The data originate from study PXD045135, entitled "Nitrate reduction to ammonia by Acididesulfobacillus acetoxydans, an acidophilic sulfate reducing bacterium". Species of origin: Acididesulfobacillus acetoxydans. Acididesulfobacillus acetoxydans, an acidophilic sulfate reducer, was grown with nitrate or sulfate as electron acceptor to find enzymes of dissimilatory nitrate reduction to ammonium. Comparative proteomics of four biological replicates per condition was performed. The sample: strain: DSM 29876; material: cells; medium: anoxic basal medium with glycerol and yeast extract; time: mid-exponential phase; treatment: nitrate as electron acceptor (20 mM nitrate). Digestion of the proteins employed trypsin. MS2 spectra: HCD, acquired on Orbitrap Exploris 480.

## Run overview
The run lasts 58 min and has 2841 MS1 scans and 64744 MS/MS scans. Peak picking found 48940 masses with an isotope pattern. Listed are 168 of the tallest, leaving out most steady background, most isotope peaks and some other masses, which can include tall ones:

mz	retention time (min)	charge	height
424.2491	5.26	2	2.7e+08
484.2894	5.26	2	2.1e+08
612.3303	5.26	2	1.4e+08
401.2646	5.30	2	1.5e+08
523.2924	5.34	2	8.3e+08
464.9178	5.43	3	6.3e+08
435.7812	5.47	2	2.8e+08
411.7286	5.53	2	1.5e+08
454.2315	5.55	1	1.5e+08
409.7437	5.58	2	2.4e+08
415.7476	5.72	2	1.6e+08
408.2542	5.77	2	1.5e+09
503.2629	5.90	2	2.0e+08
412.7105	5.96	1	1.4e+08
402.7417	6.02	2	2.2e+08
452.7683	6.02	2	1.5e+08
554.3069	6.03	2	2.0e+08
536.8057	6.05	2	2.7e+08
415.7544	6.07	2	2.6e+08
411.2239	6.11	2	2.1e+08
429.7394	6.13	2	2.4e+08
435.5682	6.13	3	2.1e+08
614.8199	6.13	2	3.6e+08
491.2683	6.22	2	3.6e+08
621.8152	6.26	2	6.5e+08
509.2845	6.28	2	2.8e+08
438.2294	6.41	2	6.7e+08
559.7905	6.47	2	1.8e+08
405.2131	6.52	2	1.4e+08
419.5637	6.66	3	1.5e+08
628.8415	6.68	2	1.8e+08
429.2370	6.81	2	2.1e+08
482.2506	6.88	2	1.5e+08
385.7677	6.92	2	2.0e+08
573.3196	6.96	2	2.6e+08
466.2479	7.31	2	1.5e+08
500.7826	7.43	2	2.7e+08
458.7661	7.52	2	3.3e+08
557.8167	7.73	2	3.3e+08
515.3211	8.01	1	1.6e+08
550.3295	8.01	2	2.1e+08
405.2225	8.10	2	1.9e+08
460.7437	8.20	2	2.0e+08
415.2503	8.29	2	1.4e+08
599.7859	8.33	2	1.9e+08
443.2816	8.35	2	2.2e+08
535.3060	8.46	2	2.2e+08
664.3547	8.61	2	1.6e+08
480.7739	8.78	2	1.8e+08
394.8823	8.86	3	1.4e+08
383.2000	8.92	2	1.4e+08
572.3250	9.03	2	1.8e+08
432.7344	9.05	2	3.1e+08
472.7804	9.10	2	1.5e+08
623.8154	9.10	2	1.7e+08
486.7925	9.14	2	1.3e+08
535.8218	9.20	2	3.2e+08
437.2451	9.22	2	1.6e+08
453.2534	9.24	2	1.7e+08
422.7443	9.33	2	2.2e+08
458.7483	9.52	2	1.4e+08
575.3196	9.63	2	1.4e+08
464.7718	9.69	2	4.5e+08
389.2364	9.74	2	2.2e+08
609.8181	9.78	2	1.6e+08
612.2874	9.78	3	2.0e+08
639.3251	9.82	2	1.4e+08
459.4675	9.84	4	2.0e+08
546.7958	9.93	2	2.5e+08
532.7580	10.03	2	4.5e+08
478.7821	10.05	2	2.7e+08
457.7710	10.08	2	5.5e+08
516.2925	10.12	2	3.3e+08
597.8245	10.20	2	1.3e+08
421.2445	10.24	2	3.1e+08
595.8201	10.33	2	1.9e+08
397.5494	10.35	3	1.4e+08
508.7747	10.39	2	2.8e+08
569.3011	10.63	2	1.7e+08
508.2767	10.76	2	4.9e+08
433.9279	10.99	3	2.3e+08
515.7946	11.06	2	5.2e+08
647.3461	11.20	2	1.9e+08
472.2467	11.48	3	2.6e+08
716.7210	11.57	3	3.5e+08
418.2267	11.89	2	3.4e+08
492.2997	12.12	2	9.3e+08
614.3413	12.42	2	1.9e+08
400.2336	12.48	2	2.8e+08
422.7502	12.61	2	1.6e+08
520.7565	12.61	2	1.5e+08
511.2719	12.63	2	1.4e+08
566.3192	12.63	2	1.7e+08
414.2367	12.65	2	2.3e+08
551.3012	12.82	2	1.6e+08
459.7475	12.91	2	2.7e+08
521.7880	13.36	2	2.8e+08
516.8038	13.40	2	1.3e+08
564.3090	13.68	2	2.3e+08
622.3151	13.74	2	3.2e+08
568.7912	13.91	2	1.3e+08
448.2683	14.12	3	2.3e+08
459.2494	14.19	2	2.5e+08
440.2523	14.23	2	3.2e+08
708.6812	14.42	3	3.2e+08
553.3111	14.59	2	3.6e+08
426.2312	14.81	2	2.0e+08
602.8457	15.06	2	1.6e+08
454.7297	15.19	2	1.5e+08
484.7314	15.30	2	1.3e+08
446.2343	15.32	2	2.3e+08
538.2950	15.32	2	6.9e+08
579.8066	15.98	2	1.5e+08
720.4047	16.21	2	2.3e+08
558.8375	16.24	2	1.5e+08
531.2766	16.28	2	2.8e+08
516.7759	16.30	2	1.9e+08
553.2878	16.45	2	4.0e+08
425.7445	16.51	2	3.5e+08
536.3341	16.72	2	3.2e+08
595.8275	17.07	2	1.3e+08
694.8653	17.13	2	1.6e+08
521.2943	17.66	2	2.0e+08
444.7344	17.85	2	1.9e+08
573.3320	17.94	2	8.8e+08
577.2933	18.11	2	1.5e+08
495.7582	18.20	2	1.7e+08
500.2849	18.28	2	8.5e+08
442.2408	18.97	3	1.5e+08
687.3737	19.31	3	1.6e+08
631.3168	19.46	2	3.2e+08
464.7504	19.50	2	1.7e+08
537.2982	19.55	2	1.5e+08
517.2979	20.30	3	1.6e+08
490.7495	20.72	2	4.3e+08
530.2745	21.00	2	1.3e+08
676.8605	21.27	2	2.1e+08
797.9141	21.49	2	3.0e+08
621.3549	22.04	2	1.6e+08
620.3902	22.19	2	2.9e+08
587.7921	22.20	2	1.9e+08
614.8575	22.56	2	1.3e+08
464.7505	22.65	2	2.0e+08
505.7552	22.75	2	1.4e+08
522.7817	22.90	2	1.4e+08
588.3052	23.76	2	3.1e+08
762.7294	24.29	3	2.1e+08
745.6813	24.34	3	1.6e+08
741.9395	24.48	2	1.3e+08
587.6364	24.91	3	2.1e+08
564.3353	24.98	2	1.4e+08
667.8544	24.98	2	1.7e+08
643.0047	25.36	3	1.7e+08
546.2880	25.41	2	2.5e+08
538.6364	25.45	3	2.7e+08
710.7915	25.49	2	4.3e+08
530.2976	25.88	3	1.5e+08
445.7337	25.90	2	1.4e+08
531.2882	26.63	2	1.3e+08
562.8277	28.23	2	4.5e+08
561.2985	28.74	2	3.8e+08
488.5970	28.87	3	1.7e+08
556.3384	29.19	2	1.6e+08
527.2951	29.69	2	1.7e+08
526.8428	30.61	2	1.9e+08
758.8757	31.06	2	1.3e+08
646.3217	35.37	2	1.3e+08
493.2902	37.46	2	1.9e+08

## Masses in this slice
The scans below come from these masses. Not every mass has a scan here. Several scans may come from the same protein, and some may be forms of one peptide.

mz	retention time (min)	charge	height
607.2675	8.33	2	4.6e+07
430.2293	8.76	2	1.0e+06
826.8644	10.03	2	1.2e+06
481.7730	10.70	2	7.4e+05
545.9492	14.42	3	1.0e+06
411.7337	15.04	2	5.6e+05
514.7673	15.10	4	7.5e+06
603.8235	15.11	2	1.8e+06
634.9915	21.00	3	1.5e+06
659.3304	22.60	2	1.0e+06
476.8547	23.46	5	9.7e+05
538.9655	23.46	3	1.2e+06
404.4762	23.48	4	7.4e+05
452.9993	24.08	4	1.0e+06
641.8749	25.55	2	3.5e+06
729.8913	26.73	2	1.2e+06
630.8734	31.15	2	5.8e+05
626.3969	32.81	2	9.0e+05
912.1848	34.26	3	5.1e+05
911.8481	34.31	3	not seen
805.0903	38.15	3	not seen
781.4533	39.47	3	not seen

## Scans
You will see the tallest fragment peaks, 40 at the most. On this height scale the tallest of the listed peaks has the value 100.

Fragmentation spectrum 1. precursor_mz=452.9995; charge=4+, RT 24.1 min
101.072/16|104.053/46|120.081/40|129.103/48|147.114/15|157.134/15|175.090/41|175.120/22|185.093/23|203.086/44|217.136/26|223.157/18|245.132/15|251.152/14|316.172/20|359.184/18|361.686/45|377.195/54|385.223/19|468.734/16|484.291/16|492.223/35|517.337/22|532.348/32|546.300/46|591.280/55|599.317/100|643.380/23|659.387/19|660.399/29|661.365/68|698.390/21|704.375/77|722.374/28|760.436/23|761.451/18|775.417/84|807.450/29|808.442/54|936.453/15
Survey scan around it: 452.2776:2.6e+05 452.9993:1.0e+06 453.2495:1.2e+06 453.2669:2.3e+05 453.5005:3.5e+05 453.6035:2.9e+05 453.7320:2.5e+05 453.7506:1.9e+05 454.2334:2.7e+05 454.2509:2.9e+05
First choice: PTIHFDGPALTIDQKR (fairly high)
Peak identities: 546.300 y4; 120.081 imm(F); 760.436 y6; 175.120 y1; 659.387 y5; 468.734 b9^2; 101.072 imm(Q); 936.453 b9

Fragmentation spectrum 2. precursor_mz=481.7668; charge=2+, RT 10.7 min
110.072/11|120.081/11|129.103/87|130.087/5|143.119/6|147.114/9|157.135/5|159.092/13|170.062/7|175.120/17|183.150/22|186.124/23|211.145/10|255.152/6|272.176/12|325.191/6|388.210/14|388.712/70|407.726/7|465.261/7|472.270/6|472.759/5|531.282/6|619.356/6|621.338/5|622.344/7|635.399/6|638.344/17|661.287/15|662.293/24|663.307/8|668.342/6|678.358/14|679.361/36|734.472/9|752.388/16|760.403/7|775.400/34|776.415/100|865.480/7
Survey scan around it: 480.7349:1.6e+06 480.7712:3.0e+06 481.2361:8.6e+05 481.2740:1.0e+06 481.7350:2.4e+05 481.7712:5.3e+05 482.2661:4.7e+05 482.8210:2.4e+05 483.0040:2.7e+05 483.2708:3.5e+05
First choice: PLNPAWHK (high)
Peak identities: 129.103 y1-18; 679.361 b6; 183.150 a2; 638.344 y5; 752.388 y6; 159.092 imm(W); 110.072 imm(H); 211.145 b2; 147.114 y1; 865.480 y7; 325.191 b3; 130.087 y1-17; 472.759 precursor-18^2

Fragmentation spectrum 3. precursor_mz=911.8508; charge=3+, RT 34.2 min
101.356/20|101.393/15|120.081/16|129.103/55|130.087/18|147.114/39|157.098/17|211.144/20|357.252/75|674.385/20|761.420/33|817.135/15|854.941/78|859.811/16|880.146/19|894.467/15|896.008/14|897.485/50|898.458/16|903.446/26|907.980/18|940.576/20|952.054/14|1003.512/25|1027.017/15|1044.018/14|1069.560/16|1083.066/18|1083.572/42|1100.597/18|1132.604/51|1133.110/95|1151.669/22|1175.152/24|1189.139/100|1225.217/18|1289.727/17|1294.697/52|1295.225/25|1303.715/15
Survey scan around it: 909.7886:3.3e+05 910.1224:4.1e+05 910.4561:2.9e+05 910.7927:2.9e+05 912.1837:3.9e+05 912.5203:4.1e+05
First choice: GVEFGEIVIPPRRVEDEELVLPLK (fairly high)
Peak identities: 1189.139 b21^2; 1133.110 b20^2 M+1; 357.252 y3; 129.103 a2; 1132.604 b20^2; 897.485 b16^2; 1083.572 b19^2 M+1; 147.114 y1; 211.144 int IP; 940.576 y8; 130.087 y1-17; 1083.066 b19^2; 157.098 b2; 120.081 imm(F); 952.054 y16^2

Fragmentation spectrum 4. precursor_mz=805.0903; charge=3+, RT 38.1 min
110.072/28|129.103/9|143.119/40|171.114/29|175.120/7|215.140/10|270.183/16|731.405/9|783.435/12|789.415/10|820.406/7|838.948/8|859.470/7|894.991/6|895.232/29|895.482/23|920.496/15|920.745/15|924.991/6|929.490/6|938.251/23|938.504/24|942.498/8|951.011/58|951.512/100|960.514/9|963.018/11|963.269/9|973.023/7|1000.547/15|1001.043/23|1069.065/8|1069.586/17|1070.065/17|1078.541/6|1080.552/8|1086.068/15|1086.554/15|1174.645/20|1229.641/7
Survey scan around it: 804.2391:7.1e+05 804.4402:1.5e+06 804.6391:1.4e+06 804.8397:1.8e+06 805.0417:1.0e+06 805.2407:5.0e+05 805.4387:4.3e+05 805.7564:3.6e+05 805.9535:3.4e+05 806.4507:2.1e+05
First choice: ELPESPERISAMLTQINLDTR (fairly high)
Peak identities: 920.496 y16-18^2; 1086.068 y19^2; 215.140 a2; 960.514 y8; 731.405 y6; 942.498 y8-18; 175.120 y1; 859.470 y7; 973.023 y17^2; 929.490 y16^2

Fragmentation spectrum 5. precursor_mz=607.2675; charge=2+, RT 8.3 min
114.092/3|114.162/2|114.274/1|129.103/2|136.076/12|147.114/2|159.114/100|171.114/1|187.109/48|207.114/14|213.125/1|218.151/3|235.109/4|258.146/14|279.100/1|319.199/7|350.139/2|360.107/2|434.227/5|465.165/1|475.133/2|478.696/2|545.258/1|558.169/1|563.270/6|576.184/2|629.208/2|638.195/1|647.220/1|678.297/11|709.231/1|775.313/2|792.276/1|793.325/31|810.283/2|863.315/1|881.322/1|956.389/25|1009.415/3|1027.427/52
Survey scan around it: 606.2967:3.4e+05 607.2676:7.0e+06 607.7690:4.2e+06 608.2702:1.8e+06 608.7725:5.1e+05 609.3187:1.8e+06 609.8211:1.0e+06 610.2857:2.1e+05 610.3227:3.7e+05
First choice: SVAYDDEDTAK (high)
Peak identities: 159.114 a2; 1027.427 y9; 187.109 b2; 793.325 y7; 956.389 y8; 258.146 b3; 207.114 int AY-28; 136.076 imm(Y); 678.297 y6; 319.199 y3; 563.270 y5; 434.227 y4; 235.109 int AY; 218.151 y2; 1009.415 y9-18; 147.114 y1; 129.103 y1-18; 475.133 int DDED; 350.139 int AYD; 360.107 int DDE; 478.696 y8^2; 775.313 y7-18; 279.100 int YD; 545.258 y5-18; 171.114 int VA; 465.165 int AYDD

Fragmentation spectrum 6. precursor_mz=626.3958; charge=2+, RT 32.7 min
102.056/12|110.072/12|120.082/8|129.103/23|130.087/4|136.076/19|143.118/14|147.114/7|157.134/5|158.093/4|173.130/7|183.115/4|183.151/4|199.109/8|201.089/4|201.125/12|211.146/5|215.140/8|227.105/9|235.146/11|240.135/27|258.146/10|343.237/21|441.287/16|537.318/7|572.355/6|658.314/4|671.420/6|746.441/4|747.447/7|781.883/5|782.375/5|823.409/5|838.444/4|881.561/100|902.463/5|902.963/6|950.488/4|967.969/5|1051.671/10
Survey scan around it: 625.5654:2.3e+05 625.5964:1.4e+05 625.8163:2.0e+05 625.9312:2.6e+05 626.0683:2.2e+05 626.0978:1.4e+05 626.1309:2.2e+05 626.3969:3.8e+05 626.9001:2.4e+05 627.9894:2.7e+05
First choice: VTGIPLVNLAVR (fairly high)
Peak identities: 881.561 y8; 240.135 b3-18; 441.287 y8^2; 201.125 b2; 258.146 b3; 1051.671 y10; 173.130 a2; 572.355 y5; 671.420 y6; 211.146 int IP; 158.093 y1-17; 183.151 int IP-28; 183.115 b2-18

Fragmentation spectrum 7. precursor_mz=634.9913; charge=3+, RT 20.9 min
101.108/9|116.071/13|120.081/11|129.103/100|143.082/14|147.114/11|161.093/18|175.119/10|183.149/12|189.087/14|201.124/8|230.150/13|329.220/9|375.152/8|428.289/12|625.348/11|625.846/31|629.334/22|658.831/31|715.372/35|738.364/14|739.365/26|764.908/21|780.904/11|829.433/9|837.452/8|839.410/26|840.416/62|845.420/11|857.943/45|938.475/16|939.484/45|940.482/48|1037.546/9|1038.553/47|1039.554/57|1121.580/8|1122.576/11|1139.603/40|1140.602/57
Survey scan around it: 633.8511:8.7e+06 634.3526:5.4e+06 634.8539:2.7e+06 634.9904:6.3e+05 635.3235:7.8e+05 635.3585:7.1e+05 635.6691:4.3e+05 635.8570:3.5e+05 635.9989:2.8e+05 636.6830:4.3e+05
First choice: STGEVLGMDRNFGHALAK (fairly high)
Peak identities: 129.103 y1-18; 857.943 y16^2; 715.372 y13^2; 658.831 y12^2; 764.908 y14^2; 161.093 a2; 189.087 b2; 120.081 imm(F); 147.114 y1; 829.433 y15^2; 101.108 imm(K); 375.152 b4; 201.124 y2-17
Another precursor seems to contribute: KTVVTGVEMFR, 2+, precursor 633.85. Ions: 175.119 y1; 230.150 b2; 329.220 b3; 428.289 b4; 738.364 y6; 839.410 y7; 938.475 y8; 1037.546 y9

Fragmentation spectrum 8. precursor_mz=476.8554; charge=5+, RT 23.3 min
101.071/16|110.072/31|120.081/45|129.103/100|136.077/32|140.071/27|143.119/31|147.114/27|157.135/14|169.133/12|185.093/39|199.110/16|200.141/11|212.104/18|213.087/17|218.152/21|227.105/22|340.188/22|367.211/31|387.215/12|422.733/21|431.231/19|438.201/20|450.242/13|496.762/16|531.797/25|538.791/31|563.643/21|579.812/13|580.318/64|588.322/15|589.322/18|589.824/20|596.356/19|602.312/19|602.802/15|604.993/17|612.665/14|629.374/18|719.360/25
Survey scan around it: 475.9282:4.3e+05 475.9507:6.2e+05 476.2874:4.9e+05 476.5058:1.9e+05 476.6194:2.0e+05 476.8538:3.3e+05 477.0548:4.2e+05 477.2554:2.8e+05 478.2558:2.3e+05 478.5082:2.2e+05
First choice: QTPEIVFKYDPSIEHGAHIAK (fairly high)
Peak identities: 129.103 y1-18; 580.318 y11^2; 120.081 imm(F); 185.093 int PS; 136.077 imm(Y); 110.072 imm(H); 367.211 y7^2; 147.114 y1; 531.797 y10^2; 719.360 y13^2; 227.105 int PE; 340.188 int PEI; 422.733 y8-18^2; 218.152 y2; 438.201 b4-18; 602.312 b10-18^2; 596.356 y6; 212.104 b2-18; 213.087 b2-17; 101.071 a1; 199.110 int TP; 602.802 b10-17^2; 387.215 y11^3; 200.141 y2-18

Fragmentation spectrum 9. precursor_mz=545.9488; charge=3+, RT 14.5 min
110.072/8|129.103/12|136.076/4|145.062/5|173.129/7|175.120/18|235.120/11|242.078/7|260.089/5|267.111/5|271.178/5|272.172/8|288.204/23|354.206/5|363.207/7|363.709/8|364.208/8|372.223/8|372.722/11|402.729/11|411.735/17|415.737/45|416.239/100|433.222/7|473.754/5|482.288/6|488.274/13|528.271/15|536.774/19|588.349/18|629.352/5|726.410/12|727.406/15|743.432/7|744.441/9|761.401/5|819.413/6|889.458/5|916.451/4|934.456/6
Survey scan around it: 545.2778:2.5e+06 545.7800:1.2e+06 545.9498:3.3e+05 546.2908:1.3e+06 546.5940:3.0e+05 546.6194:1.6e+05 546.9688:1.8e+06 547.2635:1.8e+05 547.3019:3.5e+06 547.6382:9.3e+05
First choice: EHGYVLDPHTAVAAR (fairly high)
Peak identities: 175.120 y1; 588.349 y6; 411.735 y8^2; 402.729 y8-18^2; 110.072 imm(H); 363.207 y7^2; 354.206 y7-18^2; 267.111 b2; 136.076 imm(Y)

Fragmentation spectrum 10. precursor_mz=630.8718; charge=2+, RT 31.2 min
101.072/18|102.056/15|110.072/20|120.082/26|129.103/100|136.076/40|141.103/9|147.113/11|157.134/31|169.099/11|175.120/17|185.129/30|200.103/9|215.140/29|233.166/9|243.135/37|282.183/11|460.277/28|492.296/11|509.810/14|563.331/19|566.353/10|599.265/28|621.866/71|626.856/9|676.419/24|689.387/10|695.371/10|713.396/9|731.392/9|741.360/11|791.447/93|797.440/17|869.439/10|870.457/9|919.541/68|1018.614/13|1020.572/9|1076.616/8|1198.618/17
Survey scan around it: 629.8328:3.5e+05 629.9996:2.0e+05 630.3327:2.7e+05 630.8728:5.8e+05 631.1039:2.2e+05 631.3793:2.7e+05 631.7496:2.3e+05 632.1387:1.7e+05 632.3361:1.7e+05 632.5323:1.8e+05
First choice: ELVKDLAAVFR (high)
Peak identities: 791.447 y7; 621.866 precursor-18^2; 919.541 y8; 243.135 b2; 157.134 int LA-28; 185.129 int LA; 215.140 a2; 460.277 y8^2; 120.082 imm(F); 676.419 y6; 563.331 y5; 175.120 y1; 102.056 a1; 509.810 y9^2; 1018.614 y9; 492.296 y4; 566.353 y10^2

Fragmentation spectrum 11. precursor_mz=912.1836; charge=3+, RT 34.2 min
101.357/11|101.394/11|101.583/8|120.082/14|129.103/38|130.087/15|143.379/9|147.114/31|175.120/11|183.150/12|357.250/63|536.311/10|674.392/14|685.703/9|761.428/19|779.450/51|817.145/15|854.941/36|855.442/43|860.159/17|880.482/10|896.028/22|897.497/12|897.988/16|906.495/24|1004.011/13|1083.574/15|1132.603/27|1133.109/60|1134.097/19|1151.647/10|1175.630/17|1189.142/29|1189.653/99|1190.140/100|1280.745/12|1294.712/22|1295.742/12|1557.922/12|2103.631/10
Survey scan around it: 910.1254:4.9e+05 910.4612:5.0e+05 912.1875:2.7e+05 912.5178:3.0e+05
First choice: not identified

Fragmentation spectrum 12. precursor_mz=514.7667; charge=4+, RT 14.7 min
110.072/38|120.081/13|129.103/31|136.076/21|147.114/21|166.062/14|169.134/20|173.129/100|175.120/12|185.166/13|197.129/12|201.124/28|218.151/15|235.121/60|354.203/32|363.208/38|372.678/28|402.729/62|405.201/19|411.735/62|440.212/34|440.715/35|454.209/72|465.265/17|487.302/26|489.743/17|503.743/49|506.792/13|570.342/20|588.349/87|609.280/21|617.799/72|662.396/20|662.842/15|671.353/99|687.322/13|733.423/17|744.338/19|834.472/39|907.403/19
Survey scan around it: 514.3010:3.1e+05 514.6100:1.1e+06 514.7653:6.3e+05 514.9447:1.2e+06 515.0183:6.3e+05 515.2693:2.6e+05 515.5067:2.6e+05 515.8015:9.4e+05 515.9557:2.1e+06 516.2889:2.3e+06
Against scan 9, this peptide measures about 420.21 Da heavier. The peaks in common include scan 9's y1, y6, y7^2 and y8^2. Moved by the same mass: that scan's b2 to 687.322 (b5 here).
First choice: TYREHGYVLDPHTAVAAR (high)
Peak identities: 588.349 y6; 454.209 b7^2; 617.799 b10^2; 411.735 y8^2; 402.729 y8-18^2; 235.121 int PH; 503.743 b8^2; 110.072 imm(H); 363.208 y7^2; 354.203 y7-18^2; 372.678 b6^2; 487.302 y5; 609.280 b10-17^2; 136.076 imm(Y); 570.342 y6-18; 907.403 b7; 687.322 b5; 175.120 y1

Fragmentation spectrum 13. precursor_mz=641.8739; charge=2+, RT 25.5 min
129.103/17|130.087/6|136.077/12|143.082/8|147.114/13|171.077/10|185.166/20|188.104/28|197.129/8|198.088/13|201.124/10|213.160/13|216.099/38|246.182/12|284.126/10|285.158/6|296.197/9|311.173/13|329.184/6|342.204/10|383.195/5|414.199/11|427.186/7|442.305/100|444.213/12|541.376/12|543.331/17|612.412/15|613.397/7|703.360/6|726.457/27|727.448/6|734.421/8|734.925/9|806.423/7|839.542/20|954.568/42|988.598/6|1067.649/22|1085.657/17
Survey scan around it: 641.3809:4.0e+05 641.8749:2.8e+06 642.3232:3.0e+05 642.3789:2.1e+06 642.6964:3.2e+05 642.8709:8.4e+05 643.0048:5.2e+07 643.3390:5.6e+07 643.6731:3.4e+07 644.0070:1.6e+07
First choice: NTLDLNAVPVVK (high)
Peak identities: 442.305 y4; 954.568 y9; 216.099 b2; 188.104 a2; 726.457 y7; 1067.649 y10; 839.542 y8; 129.103 y1-18; 612.412 y6; 311.173 b3-18; 147.114 y1; 198.088 b2-18; 246.182 y2; 444.213 b4; 541.376 y5; 414.199 int DLNA; 342.204 int LDL; 296.197 int VPV; 197.129 int VP; 427.186 b4-17; 329.184 b3; 130.087 y1-17; 285.158 int NAV

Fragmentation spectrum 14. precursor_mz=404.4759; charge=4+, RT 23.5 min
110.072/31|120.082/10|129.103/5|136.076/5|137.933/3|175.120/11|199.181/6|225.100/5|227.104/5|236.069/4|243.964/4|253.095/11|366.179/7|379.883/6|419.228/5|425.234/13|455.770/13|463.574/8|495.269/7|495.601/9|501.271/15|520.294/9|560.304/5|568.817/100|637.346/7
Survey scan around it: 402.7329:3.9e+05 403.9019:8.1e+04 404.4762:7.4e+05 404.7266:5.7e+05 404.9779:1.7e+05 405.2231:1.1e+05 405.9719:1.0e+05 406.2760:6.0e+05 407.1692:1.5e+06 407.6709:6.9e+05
First choice: ILDHPEFGVLYRR (high)
Peak identities: 568.817 y9^2; 110.072 imm(H); 501.271 y12^3; 425.234 y10^3; 455.770 y7^2; 253.095 int DH; 175.120 y1; 120.082 imm(F); 520.294 y8^2; 463.574 y11^3; 637.346 y10^2; 366.179 int LDH; 199.181 a2; 136.076 imm(Y); 225.100 int DH-28; 227.104 int PE; 560.304 y9-17^2

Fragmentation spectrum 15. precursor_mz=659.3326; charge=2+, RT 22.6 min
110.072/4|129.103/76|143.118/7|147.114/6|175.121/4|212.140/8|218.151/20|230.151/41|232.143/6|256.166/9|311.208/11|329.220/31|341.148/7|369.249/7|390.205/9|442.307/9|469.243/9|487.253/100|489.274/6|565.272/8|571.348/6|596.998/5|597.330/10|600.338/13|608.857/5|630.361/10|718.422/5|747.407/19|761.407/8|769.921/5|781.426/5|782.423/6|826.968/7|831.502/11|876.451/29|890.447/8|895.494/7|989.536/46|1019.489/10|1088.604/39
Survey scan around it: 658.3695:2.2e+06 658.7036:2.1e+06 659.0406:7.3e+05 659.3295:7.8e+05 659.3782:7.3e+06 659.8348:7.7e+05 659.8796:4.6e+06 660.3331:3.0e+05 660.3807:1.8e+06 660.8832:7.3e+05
First choice: AVQEEMGLIDGR (fairly high)
Peak identities: 1019.489 y9; 630.361 y6; 761.407 y7; 890.447 y8; 565.272 y10-18^2; 143.118 a2; 232.143 y2; 175.121 y1
Another precursor seems to contribute: TKVLEFIPGDAK, 2+, precursor 659.38. Ions: 147.114 y1; 218.151 y2; 230.151 b2; 329.220 b3; 390.205 y4; 442.307 b4; 487.253 y5; 571.348 b5; 600.338 y6; 718.422 b6; 747.407 y7; 831.502 b7; 876.451 y8; 989.536 y9; 1088.604 y10

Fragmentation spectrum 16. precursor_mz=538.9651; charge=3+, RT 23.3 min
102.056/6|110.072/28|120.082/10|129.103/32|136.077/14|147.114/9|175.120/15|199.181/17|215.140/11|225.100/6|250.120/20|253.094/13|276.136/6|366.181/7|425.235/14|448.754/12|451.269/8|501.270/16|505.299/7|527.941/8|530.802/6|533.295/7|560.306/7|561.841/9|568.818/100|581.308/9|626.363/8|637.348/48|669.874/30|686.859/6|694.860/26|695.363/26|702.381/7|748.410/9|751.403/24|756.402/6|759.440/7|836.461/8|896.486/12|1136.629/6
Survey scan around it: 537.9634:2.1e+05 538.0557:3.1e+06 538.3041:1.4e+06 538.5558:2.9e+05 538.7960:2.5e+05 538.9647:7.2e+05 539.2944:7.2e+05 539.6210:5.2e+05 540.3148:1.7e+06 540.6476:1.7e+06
Same neutral mass as scan 14, at another charge and at about the same time. Shared peaks include scan 14's y1, y9^2, y10^2, y10^3 and y12^3.
First choice: ILDHPEFGVLYRR (fairly high)
Peak identities: 568.818 y9^2; 637.348 y10^2; 110.072 imm(H); 695.363 y11^2 M+1; 694.860 y11^2; 751.403 y12^2; 199.181 a2; 501.270 y12^3; 175.120 y1; 425.235 y10^3; 136.077 imm(Y); 253.094 int DH; 120.082 imm(F); 366.181 int LDH; 533.295 precursor-17^3; 560.306 y9-17^2; 225.100 int DH-28; 102.056 imm(E); 1136.629 y9

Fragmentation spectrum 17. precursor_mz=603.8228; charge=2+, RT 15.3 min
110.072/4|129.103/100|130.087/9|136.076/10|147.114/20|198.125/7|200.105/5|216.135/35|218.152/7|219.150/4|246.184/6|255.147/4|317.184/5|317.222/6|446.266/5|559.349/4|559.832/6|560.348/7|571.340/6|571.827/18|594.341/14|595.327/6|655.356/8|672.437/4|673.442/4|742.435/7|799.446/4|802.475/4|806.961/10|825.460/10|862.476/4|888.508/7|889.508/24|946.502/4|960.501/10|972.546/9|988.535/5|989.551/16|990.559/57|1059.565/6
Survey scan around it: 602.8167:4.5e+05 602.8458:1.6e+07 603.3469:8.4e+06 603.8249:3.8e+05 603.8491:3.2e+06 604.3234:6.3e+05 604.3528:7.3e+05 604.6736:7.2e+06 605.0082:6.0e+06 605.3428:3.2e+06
First choice: RMPSITLM(+15.99)NK (fairly high)
Peak identities: 129.103 y1-18; 147.114 y1; 130.087 y1-17; 799.446 b7; 946.502 b8
Another precursor seems to contribute: SKTSEIIEAVK, 2+, precursor 602.85. Ions: 216.135 b2; 246.184 y2; 317.184 b3; 559.349 y5; 888.508 y8; 989.551 y9

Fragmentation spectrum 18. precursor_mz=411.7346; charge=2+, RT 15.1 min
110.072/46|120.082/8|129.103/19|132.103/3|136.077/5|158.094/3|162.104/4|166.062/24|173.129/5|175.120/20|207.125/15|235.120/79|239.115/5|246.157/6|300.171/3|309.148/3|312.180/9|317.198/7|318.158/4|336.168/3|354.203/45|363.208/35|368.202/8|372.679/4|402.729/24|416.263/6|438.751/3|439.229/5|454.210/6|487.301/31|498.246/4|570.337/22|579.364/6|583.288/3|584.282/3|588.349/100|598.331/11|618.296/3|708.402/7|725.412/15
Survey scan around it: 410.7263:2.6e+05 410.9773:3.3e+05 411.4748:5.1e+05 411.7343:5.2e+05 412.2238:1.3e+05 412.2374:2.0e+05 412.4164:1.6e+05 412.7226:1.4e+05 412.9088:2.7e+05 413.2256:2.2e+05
Relative to scan 9, this peptide measures about 813.37 Da lighter. Recurring here: that scan's y1, y6 and y7^2.
First choice: PHTAVAAR (high)
Peak identities: 588.349 y6; 235.120 b2; 110.072 imm(H); 354.203 y7-18^2; 363.208 y7^2; 487.301 y5; 402.729 precursor-18^2; 570.337 y6-18; 175.120 y1; 725.412 y7; 207.125 a2; 317.198 y3; 416.263 y4; 246.157 y2; 239.115 int HT; 318.158 b3-18; 158.094 y1-17; 336.168 b3; 300.171 y3-17

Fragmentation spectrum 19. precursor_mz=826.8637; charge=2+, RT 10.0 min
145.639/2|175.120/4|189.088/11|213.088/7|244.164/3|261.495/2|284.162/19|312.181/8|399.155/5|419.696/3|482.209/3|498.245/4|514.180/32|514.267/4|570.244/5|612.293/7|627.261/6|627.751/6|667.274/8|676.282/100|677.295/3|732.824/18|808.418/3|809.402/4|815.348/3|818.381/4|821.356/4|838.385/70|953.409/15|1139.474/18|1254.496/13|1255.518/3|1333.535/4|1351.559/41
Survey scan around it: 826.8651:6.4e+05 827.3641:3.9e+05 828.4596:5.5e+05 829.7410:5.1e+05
First choice: TSLPDGEDPENGEHR (high)
Peak identities: 676.282 y12^2; 838.385 y7; 1351.559 y12; 514.180 int PDGED; 284.162 b3-18; 732.824 y13^2; 1139.474 y10; 953.409 y8; 1254.496 y11; 189.088 b2; 667.274 y12-18^2; 312.181 y2; 612.293 y5; 213.088 int PD; 627.751 y11^2; 570.244 y10^2; 399.155 int PDGE; 175.120 y1; 498.245 y4; 821.356 y7-17; 1333.535 y12-18; 419.696 y7^2; 815.348 b8

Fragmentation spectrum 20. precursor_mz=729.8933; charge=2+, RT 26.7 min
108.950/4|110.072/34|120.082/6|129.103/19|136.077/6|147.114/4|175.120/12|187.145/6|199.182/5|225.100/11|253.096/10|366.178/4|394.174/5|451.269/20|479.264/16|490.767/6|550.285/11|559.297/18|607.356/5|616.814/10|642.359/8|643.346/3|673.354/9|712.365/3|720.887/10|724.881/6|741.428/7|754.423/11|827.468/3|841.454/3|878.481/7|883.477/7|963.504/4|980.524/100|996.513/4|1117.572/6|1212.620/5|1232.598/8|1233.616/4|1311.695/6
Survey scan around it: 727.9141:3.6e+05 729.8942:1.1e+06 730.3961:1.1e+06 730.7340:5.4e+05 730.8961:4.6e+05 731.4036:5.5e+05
Compared with scan 16, the neutral mass is about 156.10 Da lighter. Recurring here: scan 16's y1. Moved by the same mass, divided by the ion's charge: that scan's y9 to 980.524 (y8 here), y9^2 to 490.767 (y8^2 here), y10^2 to 559.297 (y9^2 here), y11^2 to 616.814 (y10^2 here), y12^2 to 673.354 (y11^2 here).
First choice: ILDHPEFGVLYR (high)
Peak identities: 980.524 y8; 110.072 imm(H); 451.269 y3; 559.297 y9^2; 479.264 b4; 175.120 y1; 754.423 y6; 225.100 int DH-28; 550.285 y9-18^2; 253.096 int DH; 616.814 y10^2; 720.887 precursor-18^2; 673.354 y11^2; 1232.598 y10; 883.477 y7; 120.082 imm(F); 136.077 imm(Y); 1117.572 y9; 490.767 y8^2; 199.182 a2; 607.356 y5; 366.178 int LDH; 963.504 y8-17; 643.346 int PEFGVL
Another precursor seems to contribute: IRLNESGAIEEVHVLAGPER, 3+, precursor 730.40. Ions: 642.359 y6; 741.428 y7; 841.454 b8; 1212.620 b11; 1311.695 b12

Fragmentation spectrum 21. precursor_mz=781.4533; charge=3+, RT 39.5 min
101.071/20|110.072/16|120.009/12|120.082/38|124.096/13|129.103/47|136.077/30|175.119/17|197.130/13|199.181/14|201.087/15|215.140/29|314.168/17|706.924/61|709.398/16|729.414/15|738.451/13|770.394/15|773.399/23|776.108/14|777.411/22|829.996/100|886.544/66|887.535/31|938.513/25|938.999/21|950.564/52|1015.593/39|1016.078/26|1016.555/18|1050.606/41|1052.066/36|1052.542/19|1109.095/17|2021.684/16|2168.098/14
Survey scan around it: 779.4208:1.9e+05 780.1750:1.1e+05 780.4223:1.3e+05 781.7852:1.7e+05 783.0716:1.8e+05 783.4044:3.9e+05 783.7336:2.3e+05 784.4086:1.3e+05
First choice: EIAEQLVFPVLVRPSYVIGGR (fairly high)
Peak identities: 829.996 y15^2; 886.544 y16^2; 706.924 y13^2; 950.564 y17^2; 1050.606 y19^2; 120.082 imm(F); 136.077 imm(Y); 215.140 a2; 101.071 imm(Q); 314.168 b3; 175.119 y1; 201.087 int AE; 197.130 int PV

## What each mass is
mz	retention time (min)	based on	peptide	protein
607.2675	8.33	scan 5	SVAYDDEDTAK	RNAP delta factor (A0A8S0W1R3)
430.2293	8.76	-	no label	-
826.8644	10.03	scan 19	TSLPDGEDPENGEHR	RNAP delta factor (A0A8S0W1R3)
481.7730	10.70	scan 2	PLNPAWHK	carB
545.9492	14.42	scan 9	EHGYVLDPHTAVAAR	Threonine synthase (A0A8S0WN63)
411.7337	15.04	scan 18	PHTAVAAR	Threonine synthase (A0A8S0WN63)
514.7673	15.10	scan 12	TYREHGYVLDPHTAVAAR	Threonine synthase (A0A8S0WN63)
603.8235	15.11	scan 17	RMPSITLM(+15.99)NK	RNAP delta factor (A0A8S0W1R3)
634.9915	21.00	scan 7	STGEVLGMDRNFGHALAK	carB
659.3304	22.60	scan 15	AVQEEMGLIDGR	AMP-binding enzyme C-terminal domain protein (A0A8S0W707)
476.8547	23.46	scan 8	QTPEIVFKYDPSIEHGAHIAK	rbfA
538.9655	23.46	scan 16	ILDHPEFGVLYRR	3'-5' exoribonuclease YhaM (A0A8S0X3N2)
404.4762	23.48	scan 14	ILDHPEFGVLYRR	3'-5' exoribonuclease YhaM (A0A8S0X3N2)
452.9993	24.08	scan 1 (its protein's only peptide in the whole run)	PTIHFDGPALTIDQKR	Interconverting Keto-and Enol-Groups (A0A8S0WMM8) (rests on one peptide)
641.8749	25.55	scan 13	NTLDLNAVPVVK	3-deoxy-8-phosphooctulonate synthase/3-deoxy-7-phosphoheptulonate synthase (A0A8S0X1Z1)
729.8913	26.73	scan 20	ILDHPEFGVLYR	3'-5' exoribonuclease YhaM (A0A8S0X3N2)
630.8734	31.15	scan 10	ELVKDLAAVFR	PSP1 C-terminal domain protein (A0A8S0XUY7)
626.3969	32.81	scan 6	VTGIPLVNLAVR	carB
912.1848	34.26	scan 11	no label	-
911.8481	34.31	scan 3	GVEFGEIVIPPRRVEDEELVLPLK	PSP1 C-terminal domain protein (A0A8S0XUY7)
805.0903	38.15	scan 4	ELPESPERISAMLTQINLDTR	RNAP delta factor (A0A8S0W1R3)
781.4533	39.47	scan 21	EIAEQLVFPVLVRPSYVIGGR	carB

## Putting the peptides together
- Scans 2, 6, 7 and 21: 4 peptides of Carbamoyl phosphate synthase large chain (carB, A0A8S0X3P5). These scans cover residues 2-9, 695-715, 847-858 and 906-923 of its 1065 residues.
- Scans 3 and 10: 2 peptides of PSP1 C-terminal domain protein (DEACI_0501, A0A8S0XUY7). These scans cover residues 38-61 and 128-138 of its 330 residues.
- Scans 4, 5, 17 and 19: 4 peptides of RNAP delta factor (DEACI_0385, A0A8S0W1R3). These scans cover residues 41-61 and 83-118 of its 160 residues.
- Scans 9, 12 and 18: 3 peptides of Threonine synthase (DEACI_1402, A0A8S0WN63). These scans cover residues 383-400 of its 491 residues.
- Scans 14, 16 and 20: 2 peptides of 3'-5' exoribonuclease YhaM (DEACI_0892, A0A8S0X3N2). These scans cover residues 134-146 of its 312 residues.